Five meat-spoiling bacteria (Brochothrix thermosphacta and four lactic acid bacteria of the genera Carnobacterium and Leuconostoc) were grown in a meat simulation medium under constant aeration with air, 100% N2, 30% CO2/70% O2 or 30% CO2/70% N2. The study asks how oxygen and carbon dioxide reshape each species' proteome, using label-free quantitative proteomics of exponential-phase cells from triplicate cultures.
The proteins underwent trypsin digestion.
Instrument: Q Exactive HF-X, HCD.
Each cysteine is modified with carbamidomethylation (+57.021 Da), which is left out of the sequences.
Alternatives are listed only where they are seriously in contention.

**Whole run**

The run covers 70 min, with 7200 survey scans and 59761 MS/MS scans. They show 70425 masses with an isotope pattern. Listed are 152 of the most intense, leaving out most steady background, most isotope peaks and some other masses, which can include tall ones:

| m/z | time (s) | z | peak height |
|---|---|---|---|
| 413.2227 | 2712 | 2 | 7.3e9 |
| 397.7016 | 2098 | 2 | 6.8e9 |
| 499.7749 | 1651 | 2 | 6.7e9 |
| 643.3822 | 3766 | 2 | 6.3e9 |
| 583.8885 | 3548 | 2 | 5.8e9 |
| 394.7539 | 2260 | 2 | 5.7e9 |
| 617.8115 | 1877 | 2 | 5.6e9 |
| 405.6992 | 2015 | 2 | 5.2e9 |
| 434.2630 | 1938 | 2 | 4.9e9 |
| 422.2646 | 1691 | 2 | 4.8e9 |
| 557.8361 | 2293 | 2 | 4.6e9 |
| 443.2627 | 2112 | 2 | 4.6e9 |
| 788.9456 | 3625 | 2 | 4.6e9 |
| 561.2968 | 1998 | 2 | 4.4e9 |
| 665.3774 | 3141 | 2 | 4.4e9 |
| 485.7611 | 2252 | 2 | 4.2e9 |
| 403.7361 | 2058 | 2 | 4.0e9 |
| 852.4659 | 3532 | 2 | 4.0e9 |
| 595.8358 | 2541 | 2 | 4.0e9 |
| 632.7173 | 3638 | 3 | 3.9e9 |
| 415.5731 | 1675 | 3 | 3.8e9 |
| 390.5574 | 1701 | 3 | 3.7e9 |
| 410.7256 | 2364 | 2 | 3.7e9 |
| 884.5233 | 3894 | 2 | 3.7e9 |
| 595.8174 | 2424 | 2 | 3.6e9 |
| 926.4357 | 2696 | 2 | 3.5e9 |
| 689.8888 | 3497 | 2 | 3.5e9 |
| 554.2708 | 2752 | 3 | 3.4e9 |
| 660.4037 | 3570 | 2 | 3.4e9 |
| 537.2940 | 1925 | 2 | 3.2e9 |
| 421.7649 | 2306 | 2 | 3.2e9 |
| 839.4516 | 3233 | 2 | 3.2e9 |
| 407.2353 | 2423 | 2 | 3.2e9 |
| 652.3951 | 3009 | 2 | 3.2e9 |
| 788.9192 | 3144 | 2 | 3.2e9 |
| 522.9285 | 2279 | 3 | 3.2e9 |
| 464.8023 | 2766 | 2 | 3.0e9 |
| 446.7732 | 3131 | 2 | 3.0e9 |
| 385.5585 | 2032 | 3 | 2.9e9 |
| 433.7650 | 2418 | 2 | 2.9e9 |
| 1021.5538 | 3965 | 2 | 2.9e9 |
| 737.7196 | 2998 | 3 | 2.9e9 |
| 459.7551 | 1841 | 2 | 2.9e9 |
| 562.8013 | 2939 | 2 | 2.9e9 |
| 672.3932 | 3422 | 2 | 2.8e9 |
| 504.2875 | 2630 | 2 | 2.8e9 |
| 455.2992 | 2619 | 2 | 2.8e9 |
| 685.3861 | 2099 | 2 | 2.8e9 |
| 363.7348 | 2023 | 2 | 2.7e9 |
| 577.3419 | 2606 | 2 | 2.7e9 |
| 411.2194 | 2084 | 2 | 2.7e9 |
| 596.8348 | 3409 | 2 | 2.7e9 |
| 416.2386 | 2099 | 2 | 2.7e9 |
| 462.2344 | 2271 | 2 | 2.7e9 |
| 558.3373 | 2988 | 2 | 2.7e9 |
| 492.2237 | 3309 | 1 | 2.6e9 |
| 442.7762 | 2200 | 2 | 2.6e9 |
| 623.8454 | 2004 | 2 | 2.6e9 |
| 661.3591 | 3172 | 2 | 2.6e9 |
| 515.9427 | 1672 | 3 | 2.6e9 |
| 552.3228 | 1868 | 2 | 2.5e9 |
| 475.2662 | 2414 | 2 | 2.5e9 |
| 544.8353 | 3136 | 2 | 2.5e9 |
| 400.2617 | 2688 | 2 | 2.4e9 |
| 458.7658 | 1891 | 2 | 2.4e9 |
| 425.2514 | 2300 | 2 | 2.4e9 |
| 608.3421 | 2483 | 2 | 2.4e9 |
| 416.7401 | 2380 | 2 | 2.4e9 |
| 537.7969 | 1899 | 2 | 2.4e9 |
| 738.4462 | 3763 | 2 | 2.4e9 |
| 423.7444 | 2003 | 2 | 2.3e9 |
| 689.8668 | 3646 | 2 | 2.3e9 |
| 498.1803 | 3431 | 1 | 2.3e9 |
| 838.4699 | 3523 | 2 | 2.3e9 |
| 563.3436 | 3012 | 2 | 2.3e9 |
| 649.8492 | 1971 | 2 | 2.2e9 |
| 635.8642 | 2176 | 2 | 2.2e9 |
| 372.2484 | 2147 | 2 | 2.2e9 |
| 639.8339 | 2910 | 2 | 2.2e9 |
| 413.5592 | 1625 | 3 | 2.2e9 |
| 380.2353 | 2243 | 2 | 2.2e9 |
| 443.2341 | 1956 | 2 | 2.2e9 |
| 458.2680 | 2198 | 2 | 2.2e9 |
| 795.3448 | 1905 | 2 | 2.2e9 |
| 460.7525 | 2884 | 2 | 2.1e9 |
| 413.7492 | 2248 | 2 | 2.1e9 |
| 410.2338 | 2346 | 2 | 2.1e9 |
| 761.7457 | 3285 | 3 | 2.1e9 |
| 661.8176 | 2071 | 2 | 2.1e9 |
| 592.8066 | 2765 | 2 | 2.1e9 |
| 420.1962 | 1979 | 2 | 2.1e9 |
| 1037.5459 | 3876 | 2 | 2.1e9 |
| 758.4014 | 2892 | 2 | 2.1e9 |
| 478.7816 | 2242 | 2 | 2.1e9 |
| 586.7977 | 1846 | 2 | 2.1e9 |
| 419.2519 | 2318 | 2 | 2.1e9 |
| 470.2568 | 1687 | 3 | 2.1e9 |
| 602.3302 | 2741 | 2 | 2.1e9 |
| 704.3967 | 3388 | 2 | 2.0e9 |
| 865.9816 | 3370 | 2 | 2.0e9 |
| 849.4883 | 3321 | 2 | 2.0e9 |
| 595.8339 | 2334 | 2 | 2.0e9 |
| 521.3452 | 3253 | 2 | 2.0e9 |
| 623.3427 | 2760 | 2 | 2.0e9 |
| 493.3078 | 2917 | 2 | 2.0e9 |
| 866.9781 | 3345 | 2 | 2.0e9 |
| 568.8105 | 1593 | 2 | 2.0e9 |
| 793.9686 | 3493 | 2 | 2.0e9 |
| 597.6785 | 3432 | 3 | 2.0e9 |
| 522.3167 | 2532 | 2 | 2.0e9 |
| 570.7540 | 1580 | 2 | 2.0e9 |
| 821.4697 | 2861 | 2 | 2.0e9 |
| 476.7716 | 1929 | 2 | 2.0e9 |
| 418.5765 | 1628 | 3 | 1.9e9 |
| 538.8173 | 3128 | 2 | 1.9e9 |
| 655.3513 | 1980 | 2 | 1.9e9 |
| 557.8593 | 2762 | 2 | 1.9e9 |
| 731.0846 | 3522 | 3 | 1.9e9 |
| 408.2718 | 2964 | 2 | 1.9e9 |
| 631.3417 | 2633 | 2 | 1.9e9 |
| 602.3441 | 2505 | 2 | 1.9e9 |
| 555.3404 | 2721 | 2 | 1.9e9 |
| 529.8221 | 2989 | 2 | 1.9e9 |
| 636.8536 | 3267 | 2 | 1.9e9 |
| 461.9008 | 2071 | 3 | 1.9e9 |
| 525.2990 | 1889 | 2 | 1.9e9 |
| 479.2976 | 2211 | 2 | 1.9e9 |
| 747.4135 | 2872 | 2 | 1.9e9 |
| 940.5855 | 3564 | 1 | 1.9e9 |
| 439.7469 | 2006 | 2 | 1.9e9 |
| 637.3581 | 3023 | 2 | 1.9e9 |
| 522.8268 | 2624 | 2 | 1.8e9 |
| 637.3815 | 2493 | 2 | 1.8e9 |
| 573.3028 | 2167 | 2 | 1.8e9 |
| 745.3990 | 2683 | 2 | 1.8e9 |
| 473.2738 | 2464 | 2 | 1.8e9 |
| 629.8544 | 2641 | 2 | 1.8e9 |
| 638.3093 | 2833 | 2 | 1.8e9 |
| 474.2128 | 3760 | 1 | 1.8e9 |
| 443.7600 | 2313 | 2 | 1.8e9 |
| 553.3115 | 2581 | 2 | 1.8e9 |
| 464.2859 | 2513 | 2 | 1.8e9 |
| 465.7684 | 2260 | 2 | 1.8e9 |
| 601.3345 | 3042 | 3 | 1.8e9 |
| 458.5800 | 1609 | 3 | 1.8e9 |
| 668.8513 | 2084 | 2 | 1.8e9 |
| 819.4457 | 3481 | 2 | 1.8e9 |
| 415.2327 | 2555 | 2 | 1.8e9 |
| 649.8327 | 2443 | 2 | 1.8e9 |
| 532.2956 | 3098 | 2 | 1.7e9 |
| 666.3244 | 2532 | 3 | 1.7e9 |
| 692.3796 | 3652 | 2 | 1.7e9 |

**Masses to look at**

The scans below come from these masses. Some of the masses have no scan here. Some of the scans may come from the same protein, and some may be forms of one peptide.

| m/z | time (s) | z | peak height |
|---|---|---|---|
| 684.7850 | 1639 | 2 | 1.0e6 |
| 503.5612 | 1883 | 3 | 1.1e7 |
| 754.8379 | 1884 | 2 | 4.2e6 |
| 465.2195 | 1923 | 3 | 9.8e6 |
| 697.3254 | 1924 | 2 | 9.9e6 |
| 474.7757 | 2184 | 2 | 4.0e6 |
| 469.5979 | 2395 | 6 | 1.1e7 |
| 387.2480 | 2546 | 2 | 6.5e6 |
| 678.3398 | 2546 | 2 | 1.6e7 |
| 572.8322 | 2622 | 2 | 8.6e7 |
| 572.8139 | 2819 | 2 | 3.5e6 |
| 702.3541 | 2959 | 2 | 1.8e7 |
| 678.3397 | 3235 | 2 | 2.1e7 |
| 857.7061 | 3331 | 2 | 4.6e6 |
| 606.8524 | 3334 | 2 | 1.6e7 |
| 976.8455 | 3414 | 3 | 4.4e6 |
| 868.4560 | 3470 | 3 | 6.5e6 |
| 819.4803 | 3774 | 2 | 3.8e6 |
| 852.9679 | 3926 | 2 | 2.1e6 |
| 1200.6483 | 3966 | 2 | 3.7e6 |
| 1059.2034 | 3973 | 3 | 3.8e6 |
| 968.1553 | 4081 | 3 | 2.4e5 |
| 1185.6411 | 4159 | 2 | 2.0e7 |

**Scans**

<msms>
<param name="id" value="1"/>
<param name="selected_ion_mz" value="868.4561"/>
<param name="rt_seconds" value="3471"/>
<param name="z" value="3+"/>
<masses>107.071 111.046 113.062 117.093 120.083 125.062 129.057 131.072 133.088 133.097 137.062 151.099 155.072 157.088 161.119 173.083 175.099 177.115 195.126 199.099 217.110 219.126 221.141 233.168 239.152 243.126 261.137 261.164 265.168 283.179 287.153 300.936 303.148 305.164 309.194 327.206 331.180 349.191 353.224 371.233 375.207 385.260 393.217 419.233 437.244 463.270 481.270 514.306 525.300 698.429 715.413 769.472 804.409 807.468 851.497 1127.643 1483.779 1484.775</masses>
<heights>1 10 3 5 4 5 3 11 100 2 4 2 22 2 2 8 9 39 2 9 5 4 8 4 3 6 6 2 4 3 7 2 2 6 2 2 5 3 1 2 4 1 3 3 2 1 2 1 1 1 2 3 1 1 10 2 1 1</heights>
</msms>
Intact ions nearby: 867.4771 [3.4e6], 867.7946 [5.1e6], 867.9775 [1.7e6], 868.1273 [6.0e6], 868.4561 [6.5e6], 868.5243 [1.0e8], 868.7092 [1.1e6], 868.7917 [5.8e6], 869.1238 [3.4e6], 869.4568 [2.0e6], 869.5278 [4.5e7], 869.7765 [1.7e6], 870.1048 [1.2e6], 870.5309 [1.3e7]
Assigned peaks: no assignments
Interpretation: unknown

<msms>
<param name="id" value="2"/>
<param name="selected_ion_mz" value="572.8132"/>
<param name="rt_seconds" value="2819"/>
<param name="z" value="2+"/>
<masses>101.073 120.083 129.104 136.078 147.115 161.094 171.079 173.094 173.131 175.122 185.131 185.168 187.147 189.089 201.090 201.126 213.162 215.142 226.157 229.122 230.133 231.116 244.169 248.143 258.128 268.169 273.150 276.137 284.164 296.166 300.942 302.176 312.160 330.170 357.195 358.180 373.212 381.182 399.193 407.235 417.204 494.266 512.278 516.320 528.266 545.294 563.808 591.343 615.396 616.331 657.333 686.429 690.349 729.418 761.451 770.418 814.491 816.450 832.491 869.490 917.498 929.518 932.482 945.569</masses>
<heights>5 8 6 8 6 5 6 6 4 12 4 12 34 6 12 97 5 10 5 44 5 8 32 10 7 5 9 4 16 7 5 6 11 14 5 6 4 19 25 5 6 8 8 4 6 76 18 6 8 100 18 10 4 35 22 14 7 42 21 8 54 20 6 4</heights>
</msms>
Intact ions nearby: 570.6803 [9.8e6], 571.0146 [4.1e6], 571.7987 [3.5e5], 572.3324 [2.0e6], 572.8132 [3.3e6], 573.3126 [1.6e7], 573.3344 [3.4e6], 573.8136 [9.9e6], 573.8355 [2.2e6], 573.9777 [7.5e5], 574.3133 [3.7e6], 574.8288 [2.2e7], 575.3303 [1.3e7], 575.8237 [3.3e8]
Assigned peaks:
- 147.115: y1
- 244.169: y2
- 407.235: y3
- 494.266: y4
- 657.333: y5
- 770.418: y6
- 869.490: y7
- 276.137: b2
- 129.104: y1-H2O
- 226.157: y2-H2O
- 258.128: b2-H2O
- 357.195: b3-H2O
- 358.180: b3-NH3
- 101.073: a1
- 248.143: a2
- 563.808: precursor-H2O^2
- 120.083: Imm-F
- 136.078: Imm-Y
Interpretation: QFVIYSYPK, very strong
Source protein: Ribonuclease P protein component (rnpA, A0A1D2JZ89)
Likely co-fragmented peptide: DITSIAPAMAR (2+), giving y1 175.122, b2 229.122, b3 330.170, b4 417.204, y5 545.294, y6 616.331, y7 729.418, y8 816.450, y9 917.498

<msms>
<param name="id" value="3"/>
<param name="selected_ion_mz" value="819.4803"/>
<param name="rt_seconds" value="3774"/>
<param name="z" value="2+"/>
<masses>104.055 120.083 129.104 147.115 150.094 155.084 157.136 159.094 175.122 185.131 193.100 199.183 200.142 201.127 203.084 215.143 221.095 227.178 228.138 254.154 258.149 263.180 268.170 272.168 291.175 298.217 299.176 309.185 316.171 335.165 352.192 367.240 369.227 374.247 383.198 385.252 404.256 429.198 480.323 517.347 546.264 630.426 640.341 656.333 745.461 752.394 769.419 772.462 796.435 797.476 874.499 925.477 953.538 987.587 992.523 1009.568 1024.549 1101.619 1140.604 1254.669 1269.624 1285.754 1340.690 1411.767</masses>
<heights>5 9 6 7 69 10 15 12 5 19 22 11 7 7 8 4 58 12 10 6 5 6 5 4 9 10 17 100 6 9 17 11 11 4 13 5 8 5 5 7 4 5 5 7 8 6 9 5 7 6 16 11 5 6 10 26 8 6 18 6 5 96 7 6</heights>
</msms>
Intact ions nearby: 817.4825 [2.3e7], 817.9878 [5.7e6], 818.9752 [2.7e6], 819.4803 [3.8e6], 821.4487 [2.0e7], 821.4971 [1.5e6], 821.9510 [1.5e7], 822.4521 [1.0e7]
Assigned peaks:
- 175.122: y1
- 272.168: y2
- 369.227: y3
- 797.476: y7
- 1009.568: y9
- 1140.604: y10
- 1340.690: y12
- 1411.767: y13
- 227.178: b2
- 298.217: b3
- 385.252: b4
- 352.192: y3-NH3
- 992.523: y9-NH3
- 367.240: b4-H2O
- 480.323: b5-H2O
- 199.183: a2
- 104.055: Imm-M
Interpretation: LIASIMPDALMLPPR, strong
Source protein: Alpha/beta hydrolase (CNY62_08615, A0A1D2LXF3)

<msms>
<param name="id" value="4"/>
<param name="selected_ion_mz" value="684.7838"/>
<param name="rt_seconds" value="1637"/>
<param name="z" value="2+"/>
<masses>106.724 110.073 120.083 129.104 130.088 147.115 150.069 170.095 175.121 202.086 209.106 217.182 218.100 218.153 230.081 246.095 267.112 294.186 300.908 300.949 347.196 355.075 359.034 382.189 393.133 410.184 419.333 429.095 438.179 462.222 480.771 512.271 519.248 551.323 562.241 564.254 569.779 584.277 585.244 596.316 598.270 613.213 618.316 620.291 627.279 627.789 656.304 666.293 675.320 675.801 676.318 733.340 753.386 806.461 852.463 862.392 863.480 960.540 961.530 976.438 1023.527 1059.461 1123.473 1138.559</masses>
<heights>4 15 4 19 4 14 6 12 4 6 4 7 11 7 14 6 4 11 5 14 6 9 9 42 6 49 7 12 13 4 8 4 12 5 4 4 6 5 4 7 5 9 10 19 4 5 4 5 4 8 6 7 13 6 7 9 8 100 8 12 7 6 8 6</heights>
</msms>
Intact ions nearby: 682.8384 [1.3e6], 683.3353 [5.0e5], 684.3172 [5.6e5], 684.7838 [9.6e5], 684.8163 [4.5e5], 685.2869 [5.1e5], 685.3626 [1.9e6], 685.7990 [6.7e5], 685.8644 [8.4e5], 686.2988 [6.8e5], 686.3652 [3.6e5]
Assigned peaks:
- 147.115: y1
- 218.153: y2
- 347.196: y3
- 462.222: y4
- 519.248: y5
- 618.316: y6
- 733.340: y7
- 862.392: y8
- 976.438: y9
- 1123.473: y10
- 562.241: y10^2
- 246.095: b2
- 393.133: b3
- 129.104: y1-H2O
- 130.088: y1-NH3
- 218.100: a2
Interpretation: NMM[Oxidation]NEDVGDEAK, very strong
Source protein: Alpha/beta hydrolase (CNY62_08615, A0A1D2LXF3)

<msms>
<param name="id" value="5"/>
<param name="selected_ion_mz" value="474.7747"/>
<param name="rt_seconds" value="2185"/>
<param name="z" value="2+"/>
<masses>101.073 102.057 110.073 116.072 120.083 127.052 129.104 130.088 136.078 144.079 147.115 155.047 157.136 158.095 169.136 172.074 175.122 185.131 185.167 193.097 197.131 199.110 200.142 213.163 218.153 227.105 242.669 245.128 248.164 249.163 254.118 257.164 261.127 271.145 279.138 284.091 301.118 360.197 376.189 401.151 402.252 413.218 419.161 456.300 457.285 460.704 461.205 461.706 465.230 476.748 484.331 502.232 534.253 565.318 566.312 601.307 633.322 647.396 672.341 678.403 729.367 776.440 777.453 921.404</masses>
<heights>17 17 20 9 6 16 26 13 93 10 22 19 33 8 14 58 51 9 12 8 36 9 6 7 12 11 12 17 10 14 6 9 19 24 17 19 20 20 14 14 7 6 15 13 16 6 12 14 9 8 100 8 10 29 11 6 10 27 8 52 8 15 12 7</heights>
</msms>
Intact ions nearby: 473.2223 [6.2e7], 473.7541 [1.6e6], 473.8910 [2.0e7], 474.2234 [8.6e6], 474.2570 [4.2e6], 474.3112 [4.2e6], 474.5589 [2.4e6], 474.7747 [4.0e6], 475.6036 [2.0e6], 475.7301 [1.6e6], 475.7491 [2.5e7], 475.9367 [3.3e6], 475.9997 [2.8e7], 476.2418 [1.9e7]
Assigned peaks:
- 175.122: y1
- 402.252: y3
- 565.318: y4
- 678.403: y5
- 172.074: b2
- 271.145: b3
- 158.095: y1-NH3
- 257.164: y2-NH3
- 155.047: b2-NH3
- 254.118: b3-NH3
- 144.079: a2
- 101.073: Imm-Q
- 136.078: Imm-Y
Interpretation: NGVIYQVR, very strong
Source protein: GntR family transcriptional regulator (yydK, A0A1D2KKU4)

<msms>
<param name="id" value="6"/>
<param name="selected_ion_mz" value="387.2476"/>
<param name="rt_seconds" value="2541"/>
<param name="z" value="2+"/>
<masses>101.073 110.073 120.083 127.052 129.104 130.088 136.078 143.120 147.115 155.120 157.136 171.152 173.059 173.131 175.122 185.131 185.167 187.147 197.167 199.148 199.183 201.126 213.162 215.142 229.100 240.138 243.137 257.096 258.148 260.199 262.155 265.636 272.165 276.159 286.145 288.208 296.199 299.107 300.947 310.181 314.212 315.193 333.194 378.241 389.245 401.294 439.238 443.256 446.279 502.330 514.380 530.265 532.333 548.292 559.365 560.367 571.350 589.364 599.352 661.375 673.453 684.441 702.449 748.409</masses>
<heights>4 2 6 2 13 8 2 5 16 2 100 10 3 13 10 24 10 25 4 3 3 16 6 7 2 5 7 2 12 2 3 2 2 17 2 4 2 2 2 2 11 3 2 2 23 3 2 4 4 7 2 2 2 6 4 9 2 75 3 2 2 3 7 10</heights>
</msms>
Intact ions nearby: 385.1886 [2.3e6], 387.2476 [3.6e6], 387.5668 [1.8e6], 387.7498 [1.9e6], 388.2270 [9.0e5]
Assigned peaks:
- 147.115: y1
- 276.159: y2
- 389.245: y3
- 502.330: y4
- 589.364: y5
- 702.449: y6
- 185.131: b2
- 272.165: b3
- 129.104: y1-H2O
- 130.088: y1-NH3
- 258.148: y2-H2O
- 571.350: y5-H2O
- 684.441: y6-H2O
- 157.136: a2
- 378.241: precursor-H2O^2
- 173.131: internal-LS-CO
- 201.126: internal-LS
- 215.142: internal-LE-CO
- 243.137: internal-LE
- 296.199: internal-LSI-H2O
- 314.212: internal-LSI
- 443.256: internal-SILE
Interpretation: ALSILEK, very strong
Source protein: GntR family transcriptional regulator (yydK, A0A1D2KKU4)

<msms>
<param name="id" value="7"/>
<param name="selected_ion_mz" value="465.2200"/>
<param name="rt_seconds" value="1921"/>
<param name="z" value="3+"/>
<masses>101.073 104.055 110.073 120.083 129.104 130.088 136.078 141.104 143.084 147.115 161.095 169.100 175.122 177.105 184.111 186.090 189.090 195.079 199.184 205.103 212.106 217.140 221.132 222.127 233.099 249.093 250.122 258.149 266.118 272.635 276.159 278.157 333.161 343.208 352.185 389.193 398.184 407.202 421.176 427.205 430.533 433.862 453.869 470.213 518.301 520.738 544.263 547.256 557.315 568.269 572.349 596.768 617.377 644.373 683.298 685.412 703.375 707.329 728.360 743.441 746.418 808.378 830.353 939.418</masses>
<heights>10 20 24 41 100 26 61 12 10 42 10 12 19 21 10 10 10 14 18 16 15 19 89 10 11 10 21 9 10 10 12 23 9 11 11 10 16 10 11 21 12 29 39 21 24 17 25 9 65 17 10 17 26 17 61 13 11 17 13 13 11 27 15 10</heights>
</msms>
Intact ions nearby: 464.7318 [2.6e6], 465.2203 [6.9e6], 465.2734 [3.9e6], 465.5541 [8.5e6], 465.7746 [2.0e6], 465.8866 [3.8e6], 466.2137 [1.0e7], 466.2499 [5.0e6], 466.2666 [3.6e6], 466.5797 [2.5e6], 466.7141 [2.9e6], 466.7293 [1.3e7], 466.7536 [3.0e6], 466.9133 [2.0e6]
Assigned peaks:
- 147.115: y1
- 278.157: y2
- 407.202: y3
- 544.263: y4
- 272.635: y4^2
- 707.329: y5
- 808.378: y6
- 939.418: y7
- 470.213: y7^2
- 520.738: y8^2
- 427.205: y11^3
- 212.106: b2
- 129.104: y1-H2O
- 130.088: y1-NH3
- 389.193: y3-H2O
- 547.256: y9-H2O^2
- 195.079: b2-NH3
- 266.118: b3-NH3
- 184.111: a2
- 104.055: Imm-M
- 110.073: Imm-H
- 136.078: Imm-Y
Interpretation: NPAATMTYHEMK, very strong
Source protein: Ribonuclease P protein component (rnpA, A0A1D2JZ89)

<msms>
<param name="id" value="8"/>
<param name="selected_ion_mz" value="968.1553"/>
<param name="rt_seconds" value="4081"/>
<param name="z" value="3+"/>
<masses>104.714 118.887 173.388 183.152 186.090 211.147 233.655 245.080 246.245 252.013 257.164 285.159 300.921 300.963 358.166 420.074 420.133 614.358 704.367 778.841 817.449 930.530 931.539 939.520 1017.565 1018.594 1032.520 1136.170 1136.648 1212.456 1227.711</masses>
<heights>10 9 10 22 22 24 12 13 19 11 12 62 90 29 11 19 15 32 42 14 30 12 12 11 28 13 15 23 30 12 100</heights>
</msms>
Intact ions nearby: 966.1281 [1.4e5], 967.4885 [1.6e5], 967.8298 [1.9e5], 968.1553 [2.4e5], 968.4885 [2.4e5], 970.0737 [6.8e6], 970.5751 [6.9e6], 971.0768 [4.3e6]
Assigned peaks:
- 704.367: y6
- 817.449: y7
- 930.530: y8
- 1017.565: y9
- 1227.711: y11
- 614.358: y11^2
- 778.841: b15-H2O^2
- 931.539: y8 iso1
Interpretation: ESDEFSDGHIEGAISVPLSILSEELAR with an M+2 precursor, weak
Source protein: Putative rhodanese-related sulfurtransferase (BTBSAS_180001, A0A2X0QGC3), if the peptide is right

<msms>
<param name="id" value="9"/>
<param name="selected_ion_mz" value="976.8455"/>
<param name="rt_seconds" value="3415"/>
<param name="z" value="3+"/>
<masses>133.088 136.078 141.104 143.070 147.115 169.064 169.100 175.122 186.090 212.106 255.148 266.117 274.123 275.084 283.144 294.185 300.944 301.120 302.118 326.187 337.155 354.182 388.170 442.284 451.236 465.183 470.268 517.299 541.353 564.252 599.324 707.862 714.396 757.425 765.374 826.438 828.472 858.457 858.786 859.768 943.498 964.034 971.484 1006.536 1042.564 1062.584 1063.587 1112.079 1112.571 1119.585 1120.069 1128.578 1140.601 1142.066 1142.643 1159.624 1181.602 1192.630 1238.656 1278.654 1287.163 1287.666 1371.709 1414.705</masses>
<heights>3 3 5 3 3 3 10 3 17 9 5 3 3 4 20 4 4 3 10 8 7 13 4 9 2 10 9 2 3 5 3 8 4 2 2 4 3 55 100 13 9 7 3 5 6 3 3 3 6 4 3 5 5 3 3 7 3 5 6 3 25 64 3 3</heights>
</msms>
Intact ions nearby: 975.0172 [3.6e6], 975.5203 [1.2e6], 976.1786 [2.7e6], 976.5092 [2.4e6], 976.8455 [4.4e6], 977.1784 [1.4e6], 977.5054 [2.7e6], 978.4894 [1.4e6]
Assigned peaks: no assignments
Interpretation: no reliable match

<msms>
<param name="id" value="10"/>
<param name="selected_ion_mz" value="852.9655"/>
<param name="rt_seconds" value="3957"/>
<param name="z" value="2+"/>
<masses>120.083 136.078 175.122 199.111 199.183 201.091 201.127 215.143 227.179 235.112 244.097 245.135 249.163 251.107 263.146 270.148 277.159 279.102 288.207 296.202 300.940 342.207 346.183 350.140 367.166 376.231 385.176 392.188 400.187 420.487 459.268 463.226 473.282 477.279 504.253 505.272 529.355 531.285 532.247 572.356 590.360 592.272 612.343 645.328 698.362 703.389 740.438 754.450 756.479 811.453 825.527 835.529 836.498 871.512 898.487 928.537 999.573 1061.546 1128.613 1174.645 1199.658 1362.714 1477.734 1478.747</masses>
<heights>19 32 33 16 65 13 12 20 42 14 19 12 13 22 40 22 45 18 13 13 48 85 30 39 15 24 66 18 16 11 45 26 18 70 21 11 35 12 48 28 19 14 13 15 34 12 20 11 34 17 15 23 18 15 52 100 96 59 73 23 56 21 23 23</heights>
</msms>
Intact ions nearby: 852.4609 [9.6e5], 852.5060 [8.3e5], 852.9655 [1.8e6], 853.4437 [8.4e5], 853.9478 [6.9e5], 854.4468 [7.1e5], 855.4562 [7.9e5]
Assigned peaks: no assignments
Interpretation: not identified

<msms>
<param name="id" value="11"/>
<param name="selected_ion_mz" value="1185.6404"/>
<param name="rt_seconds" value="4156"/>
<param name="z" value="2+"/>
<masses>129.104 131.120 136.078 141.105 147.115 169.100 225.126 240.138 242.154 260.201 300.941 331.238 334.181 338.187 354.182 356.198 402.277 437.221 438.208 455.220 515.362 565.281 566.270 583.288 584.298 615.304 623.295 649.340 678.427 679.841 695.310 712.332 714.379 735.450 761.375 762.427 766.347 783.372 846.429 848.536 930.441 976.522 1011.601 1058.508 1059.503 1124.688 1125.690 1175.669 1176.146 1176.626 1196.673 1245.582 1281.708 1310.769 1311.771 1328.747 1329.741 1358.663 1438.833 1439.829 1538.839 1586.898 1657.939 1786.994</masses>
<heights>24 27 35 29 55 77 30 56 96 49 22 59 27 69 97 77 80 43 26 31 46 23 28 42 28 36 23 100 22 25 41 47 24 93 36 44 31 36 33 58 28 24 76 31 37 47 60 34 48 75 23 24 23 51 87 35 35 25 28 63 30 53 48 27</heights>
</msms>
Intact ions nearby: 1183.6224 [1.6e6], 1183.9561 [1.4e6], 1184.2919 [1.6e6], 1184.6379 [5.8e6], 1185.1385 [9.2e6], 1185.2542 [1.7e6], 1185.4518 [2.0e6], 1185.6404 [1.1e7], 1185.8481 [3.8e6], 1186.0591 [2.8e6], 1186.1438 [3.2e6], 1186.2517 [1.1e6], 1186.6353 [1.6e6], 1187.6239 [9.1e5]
Assigned peaks: no assignments
Interpretation: not identified

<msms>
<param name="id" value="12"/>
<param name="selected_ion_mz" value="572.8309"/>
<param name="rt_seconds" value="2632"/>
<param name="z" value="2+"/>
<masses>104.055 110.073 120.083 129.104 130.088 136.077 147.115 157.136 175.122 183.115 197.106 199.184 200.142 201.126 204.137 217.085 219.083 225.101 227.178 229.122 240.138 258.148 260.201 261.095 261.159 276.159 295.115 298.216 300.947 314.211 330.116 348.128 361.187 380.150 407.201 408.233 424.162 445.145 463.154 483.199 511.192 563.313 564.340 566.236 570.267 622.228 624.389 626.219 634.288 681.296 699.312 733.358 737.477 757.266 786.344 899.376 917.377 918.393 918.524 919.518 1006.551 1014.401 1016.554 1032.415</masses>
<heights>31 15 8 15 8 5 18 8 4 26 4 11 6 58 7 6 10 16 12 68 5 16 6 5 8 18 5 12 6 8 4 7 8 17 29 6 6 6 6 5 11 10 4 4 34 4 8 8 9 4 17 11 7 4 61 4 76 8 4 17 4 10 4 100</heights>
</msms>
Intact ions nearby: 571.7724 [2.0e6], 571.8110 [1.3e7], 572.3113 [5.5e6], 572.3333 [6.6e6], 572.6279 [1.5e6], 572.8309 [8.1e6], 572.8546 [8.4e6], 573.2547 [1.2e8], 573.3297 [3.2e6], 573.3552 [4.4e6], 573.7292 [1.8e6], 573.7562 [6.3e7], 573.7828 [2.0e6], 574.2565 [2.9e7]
Assigned peaks:
- 147.115: y1
- 204.137: y2
- 634.288: y7
- 733.358: y8
- 1016.554: y11
- 129.104: y1-H2O
- 130.088: y1-NH3
Interpretation: KIGLVGDNGSGK, moderate
Source protein: ATP-binding cassette domain-containing protein (MX635_10350, A0AAW8RF07, Carnobacterium divergens), if the peptide is right
Likely co-fragmented peptide: IDMSEYMEK (2+), giving b2 229.122, y2 276.159, y3 407.201, y4 570.267, y5 699.312, y6 786.344, y8 1032.415

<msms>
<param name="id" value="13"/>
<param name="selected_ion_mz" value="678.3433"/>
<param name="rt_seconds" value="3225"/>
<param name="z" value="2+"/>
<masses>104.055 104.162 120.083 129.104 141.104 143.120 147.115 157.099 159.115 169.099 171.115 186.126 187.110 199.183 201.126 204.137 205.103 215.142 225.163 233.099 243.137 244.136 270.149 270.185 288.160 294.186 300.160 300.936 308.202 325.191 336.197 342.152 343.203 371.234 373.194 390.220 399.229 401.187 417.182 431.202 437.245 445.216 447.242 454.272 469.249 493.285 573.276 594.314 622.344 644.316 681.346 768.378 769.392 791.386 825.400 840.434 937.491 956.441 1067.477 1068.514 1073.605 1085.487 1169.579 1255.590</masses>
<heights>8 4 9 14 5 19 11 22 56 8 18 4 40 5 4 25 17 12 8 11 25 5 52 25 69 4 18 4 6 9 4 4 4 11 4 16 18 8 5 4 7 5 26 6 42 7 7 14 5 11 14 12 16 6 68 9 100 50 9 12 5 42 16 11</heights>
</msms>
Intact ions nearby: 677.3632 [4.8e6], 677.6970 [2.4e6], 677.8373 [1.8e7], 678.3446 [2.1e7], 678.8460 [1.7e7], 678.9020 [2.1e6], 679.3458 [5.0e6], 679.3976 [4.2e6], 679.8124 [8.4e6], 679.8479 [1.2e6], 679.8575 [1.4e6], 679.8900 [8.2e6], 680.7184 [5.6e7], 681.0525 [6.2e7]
Assigned peaks:
- 147.115: y1
- 294.186: y2
- 493.285: y4
- 769.392: y6
- 840.434: y7
- 937.491: y8
- 469.249: y8^2
- 1169.579: y10
- 187.110: b2
- 288.160: b3
- 129.104: y1-H2O
- 169.099: b2-H2O
- 270.149: b3-H2O
- 401.187: b4-H2O
- 159.115: a2
- 201.126: internal-VT
- 205.103: internal-TM-CO
- 233.099: internal-TM
- 445.216: internal-PAFE
- 573.276: internal-PAFEQ
- 644.316: internal-PAFEQA
- 104.055: Imm-M
- 120.083: Imm-F
Interpretation: SVTMPAFEQAFK, strong
Source protein: Putative rhodanese-related sulfurtransferase (BTBSAS_180001, A0A2X0QGC3)
Likely co-fragmented peptide: VGIEMGSSFGWGK (2+), giving b2 157.099, y2 204.137, b3 270.185, y3 390.220, b4 399.229, y4 447.242, y5 594.314, y6 681.346, y7 768.378, y8 825.400, y9 956.441, y10 1085.487, y12 1255.590

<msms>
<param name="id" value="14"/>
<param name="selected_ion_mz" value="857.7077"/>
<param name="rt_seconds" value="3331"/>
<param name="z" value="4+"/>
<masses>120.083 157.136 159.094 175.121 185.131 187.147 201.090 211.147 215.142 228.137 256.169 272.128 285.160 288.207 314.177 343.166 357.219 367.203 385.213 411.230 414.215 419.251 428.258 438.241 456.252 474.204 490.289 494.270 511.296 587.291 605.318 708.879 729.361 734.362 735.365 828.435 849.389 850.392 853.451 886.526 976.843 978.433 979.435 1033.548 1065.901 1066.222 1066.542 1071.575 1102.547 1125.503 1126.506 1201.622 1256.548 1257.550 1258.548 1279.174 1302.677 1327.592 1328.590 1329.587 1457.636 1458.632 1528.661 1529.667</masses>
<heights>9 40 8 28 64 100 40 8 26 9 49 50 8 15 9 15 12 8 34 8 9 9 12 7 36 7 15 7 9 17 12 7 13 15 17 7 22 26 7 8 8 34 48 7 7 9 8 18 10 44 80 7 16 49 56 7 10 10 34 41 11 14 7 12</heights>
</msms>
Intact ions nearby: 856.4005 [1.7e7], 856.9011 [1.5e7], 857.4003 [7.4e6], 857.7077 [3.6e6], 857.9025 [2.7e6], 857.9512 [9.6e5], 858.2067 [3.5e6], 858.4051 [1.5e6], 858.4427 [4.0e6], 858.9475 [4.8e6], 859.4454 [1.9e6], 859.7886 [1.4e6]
Assigned peaks: no assignments
Interpretation: no peptide assigned

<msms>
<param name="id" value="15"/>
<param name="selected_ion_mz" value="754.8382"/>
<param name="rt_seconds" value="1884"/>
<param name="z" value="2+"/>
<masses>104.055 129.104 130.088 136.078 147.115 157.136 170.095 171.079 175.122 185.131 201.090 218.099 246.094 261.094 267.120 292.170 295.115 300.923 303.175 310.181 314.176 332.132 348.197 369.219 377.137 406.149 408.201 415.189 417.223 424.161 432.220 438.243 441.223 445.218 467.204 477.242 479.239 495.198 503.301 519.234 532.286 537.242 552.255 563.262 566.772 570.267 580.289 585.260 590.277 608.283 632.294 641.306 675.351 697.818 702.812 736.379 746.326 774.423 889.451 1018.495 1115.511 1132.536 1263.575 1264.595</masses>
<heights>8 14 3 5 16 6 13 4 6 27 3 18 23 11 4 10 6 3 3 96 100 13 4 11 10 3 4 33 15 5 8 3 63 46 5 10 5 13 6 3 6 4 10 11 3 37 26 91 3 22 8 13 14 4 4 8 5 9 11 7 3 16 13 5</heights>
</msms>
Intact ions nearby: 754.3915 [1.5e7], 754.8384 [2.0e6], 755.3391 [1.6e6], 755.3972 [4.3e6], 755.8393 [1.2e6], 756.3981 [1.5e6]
Against scan 4, this peptide measures about 140.11 Da heavier. Shared peaks include that scan's b2. Moved by the same mass, divided by the ion's charge: scan 4's y10 to 1263.575 (y11 here), y10^2 to 632.294 (y11^2 here).
Assigned peaks:
- 175.122: y1
- 503.301: y4
- 675.351: y6
- 774.423: y7
- 889.451: y8
- 1018.495: y9
- 1132.536: y10
- 566.772: y10^2
- 1263.575: y11
- 632.294: y11^2
- 697.818: y12^2
- 246.094: b2
- 377.137: b3
- 1115.511: y10-NH3
- 218.099: a2
- 746.326: precursor-NH3^2
- 104.055: Imm-M
Interpretation: NMMNEDVGDEAKR, very strong
Source protein: Alpha/beta hydrolase (CNY62_08615, A0A1D2LXF3)

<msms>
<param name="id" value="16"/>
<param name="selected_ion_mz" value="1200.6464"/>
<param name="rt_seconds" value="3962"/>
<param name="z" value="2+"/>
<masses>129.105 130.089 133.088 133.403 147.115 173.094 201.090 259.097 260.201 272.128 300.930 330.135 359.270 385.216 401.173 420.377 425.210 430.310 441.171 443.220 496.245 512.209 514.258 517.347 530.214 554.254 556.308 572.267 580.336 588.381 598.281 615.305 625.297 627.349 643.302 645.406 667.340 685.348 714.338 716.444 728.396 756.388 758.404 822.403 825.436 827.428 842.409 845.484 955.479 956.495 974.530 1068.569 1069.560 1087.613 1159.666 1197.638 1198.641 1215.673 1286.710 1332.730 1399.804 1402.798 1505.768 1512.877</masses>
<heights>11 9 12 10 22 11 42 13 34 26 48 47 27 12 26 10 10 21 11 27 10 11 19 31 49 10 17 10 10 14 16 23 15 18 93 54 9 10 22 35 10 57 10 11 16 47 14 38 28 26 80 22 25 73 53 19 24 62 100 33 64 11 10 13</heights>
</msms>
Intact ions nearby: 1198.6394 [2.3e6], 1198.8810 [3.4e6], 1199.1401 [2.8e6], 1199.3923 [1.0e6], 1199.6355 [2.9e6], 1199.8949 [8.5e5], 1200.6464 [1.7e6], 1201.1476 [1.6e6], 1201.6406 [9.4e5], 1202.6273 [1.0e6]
Assigned peaks: no assignments
Interpretation: no peptide assigned

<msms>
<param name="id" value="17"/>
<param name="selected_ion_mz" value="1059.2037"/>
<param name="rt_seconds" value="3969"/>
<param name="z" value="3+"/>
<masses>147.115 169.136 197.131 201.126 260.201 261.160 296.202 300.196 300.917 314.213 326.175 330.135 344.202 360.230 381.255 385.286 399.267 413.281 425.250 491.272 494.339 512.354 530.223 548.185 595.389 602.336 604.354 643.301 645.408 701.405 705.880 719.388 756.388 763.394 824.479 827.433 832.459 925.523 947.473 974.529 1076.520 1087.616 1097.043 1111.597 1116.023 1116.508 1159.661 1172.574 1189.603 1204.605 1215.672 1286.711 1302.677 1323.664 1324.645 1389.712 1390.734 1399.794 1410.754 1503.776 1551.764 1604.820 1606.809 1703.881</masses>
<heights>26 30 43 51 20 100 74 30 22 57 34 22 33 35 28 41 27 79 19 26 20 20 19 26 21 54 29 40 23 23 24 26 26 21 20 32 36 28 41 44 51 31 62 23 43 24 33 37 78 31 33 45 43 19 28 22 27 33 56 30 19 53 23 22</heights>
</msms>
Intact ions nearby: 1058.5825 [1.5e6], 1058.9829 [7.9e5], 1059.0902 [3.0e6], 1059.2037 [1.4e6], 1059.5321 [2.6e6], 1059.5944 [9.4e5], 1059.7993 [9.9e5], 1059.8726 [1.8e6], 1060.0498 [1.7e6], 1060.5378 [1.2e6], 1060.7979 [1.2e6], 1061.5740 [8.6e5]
Assigned peaks:
- 147.115: y1
- 260.201: y2
- 824.479: y8
- 925.523: y9
- 1111.597: y10
- 1410.754: y13
- 705.880: y13^2
- 763.394: y14^2
- 1116.023: y21^2
- 1172.574: y22^2
- 326.175: b3
- 425.250: b4
- 719.388: b6
- 832.459: b7
- 413.281: y4-NH3
- 201.126: a2
- 344.202: internal-PVF
- 491.272: internal-PVFF
- 604.354: internal-PVFFI
Interpretation: DLPVFFIISSESDEADPTTWTAGHEGLIK, strong
Source protein: Alpha/beta hydrolase (CNY62_08615, A0A1D2LXF3)
Likely co-fragmented peptide: LSIVVTNSILEDMVNQVGGK (2+), giving y3 261.160, b3 314.213, y4 360.230, b5 512.354, y6 602.336, y7 701.405, y9 947.473, y10 1076.520, y11 1189.603, y14 1503.776, y15 1604.820, y16 1703.881

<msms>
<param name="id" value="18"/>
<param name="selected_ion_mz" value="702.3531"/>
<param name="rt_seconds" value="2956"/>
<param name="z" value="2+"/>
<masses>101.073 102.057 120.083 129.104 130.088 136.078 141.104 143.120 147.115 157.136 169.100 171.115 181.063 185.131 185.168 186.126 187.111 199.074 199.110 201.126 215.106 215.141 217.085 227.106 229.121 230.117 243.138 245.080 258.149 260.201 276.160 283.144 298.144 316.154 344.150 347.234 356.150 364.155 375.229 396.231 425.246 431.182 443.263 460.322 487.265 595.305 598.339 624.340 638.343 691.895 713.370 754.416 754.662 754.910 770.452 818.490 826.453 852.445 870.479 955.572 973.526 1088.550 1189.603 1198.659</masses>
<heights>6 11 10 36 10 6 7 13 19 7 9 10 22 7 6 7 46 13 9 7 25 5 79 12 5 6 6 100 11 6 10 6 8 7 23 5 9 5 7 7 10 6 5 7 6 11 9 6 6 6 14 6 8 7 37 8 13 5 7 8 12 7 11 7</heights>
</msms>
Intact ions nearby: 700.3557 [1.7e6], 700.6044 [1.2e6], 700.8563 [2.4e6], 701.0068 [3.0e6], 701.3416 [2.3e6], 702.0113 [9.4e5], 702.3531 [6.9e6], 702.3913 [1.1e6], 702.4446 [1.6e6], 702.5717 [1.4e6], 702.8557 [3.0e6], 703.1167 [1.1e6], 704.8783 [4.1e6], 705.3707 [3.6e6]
Assigned peaks:
- 147.115: y1
- 260.201: y2
- 598.339: y5
- 713.370: y6
- 826.453: y7
- 973.526: y8
- 487.265: y8^2
- 1088.550: y9
- 1189.603: y10
- 595.305: y10^2
- 215.106: b2
- 316.154: b3
- 431.182: b4
- 129.104: y1-H2O
- 130.088: y1-NH3
- 298.144: b3-H2O
- 187.111: a2
- 364.155: internal-TDF
- 120.083: Imm-F
Interpretation: DVTDFLDSHNIK, very strong
Source protein: Alpha/beta hydrolase (CNY62_08615, A0A1D2LXF3)

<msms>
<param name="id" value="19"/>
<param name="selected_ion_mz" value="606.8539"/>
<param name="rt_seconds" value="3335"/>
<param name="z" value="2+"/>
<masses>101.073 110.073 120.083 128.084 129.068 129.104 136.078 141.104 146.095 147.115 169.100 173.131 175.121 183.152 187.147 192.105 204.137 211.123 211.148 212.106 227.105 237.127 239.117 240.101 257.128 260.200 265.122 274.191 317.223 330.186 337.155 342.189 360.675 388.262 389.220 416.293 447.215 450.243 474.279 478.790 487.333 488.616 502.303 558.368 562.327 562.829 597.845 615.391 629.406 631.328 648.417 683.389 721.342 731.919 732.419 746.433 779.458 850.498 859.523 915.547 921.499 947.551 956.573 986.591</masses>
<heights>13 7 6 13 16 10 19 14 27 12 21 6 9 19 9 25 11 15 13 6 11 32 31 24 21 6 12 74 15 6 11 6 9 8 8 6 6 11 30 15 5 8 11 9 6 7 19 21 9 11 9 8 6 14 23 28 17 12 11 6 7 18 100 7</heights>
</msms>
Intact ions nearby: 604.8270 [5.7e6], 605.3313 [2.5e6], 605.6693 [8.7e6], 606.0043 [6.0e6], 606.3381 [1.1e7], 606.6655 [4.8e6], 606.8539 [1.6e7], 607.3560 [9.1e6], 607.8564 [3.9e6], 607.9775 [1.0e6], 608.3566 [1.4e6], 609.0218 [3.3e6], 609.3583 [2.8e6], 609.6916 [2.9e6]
Assigned peaks:
- 175.121: y1
- 274.191: y2
- 389.220: y3
- 502.303: y4
- 615.391: y5
- 746.433: y6
- 859.523: y7
- 956.573: y8
- 478.790: y8^2
- 257.128: b2
- 239.117: b2-H2O
- 240.101: b2-NH3
- 337.155: b3-NH3
- 450.243: b4-NH3
- 921.499: b8-H2O
- 101.073: a1
- 597.845: precursor-H2O^2
- 183.152: internal-PL-CO
- 211.148: internal-PL
- 342.189: internal-PLM
- 683.389: internal-PLMLLD
Interpretation: QQPLMLLDVR, very strong
Source protein: Putative rhodanese-related sulfurtransferase (BTBSAS_180001, A0A2X0QGC3)
Likely co-fragmented peptide: YTPAMFIAIGK (2+), giving y1 147.115, y2 204.137, b2 265.122, y3 317.223, y4 388.262, y6 648.417, y7 779.458, y8 850.498, y9 947.551

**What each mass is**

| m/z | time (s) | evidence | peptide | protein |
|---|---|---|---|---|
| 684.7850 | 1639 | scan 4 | NMM[Oxidation]NEDVGDEAK | Alpha/beta hydrolase (A0A1D2LXF3) |
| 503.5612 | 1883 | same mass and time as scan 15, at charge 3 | NMMNEDVGDEAKR | Alpha/beta hydrolase (A0A1D2LXF3) |
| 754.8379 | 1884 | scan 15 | NMMNEDVGDEAKR | Alpha/beta hydrolase (A0A1D2LXF3) |
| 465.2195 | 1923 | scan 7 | NPAATMTYHEMK | rnpA |
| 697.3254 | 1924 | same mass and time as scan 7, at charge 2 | NPAATMTYHEMK | rnpA |
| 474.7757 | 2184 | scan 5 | NGVIYQVR | yydK |
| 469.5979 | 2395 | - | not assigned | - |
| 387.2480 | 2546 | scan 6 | ALSILEK | yydK |
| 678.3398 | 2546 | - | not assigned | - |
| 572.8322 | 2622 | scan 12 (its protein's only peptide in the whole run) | KIGLVGDNGSGK (uncertain) | ATP-binding cassette domain-containing protein (A0AAW8RF07), if the peptide is right (rests on one peptide) |
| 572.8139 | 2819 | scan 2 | QFVIYSYPK | rnpA |
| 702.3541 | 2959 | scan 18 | DVTDFLDSHNIK | Alpha/beta hydrolase (A0A1D2LXF3) |
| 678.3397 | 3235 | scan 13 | SVTMPAFEQAFK | Putative rhodanese-related sulfurtransferase (A0A2X0QGC3) |
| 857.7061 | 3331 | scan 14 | not assigned | - |
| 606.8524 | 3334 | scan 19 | QQPLMLLDVR | Putative rhodanese-related sulfurtransferase (A0A2X0QGC3) |
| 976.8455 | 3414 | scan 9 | not assigned | - |
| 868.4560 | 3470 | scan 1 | not assigned | - |
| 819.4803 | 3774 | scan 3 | LIASIMPDALMLPPR | Alpha/beta hydrolase (A0A1D2LXF3) |
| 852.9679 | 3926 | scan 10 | not assigned | - |
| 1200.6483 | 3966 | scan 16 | not assigned | - |
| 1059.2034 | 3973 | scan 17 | DLPVFFIISSESDEADPTTWTAGHEGLIK | Alpha/beta hydrolase (A0A1D2LXF3) |
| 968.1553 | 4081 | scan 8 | ESDEFSDGHIEGAISVPLSILSEELAR with an M+2 precursor (uncertain) | Putative rhodanese-related sulfurtransferase (A0A2X0QGC3), if the peptide is right |
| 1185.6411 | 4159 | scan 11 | not assigned | - |

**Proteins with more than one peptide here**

- Scans 2 and 7: 2 peptides of Ribonuclease P protein component (rnpA, A0A1D2JZ89). These scans cover residues 27-35 and 89-100 of its 118 residues.
- Scans 3, 4, 15, 17 and 18: 5 peptides of Alpha/beta hydrolase (CNY62_08615, A0A1D2LXF3). These scans cover residues 198-212, 228-240, 256-284 and 311-322 of its 322 residues.
- Scans 5 and 6: 2 peptides of GntR family transcriptional regulator (yydK, A0A1D2KKU4). These scans cover residues 46-60 of its 236 residues.
- Scans 13 and 19: 2 peptides of Putative rhodanese-related sulfurtransferase (BTBSAS_180001, A0A2X0QGC3). These scans cover residues 3-24 of its 99 residues. Scan 8 may belong here too.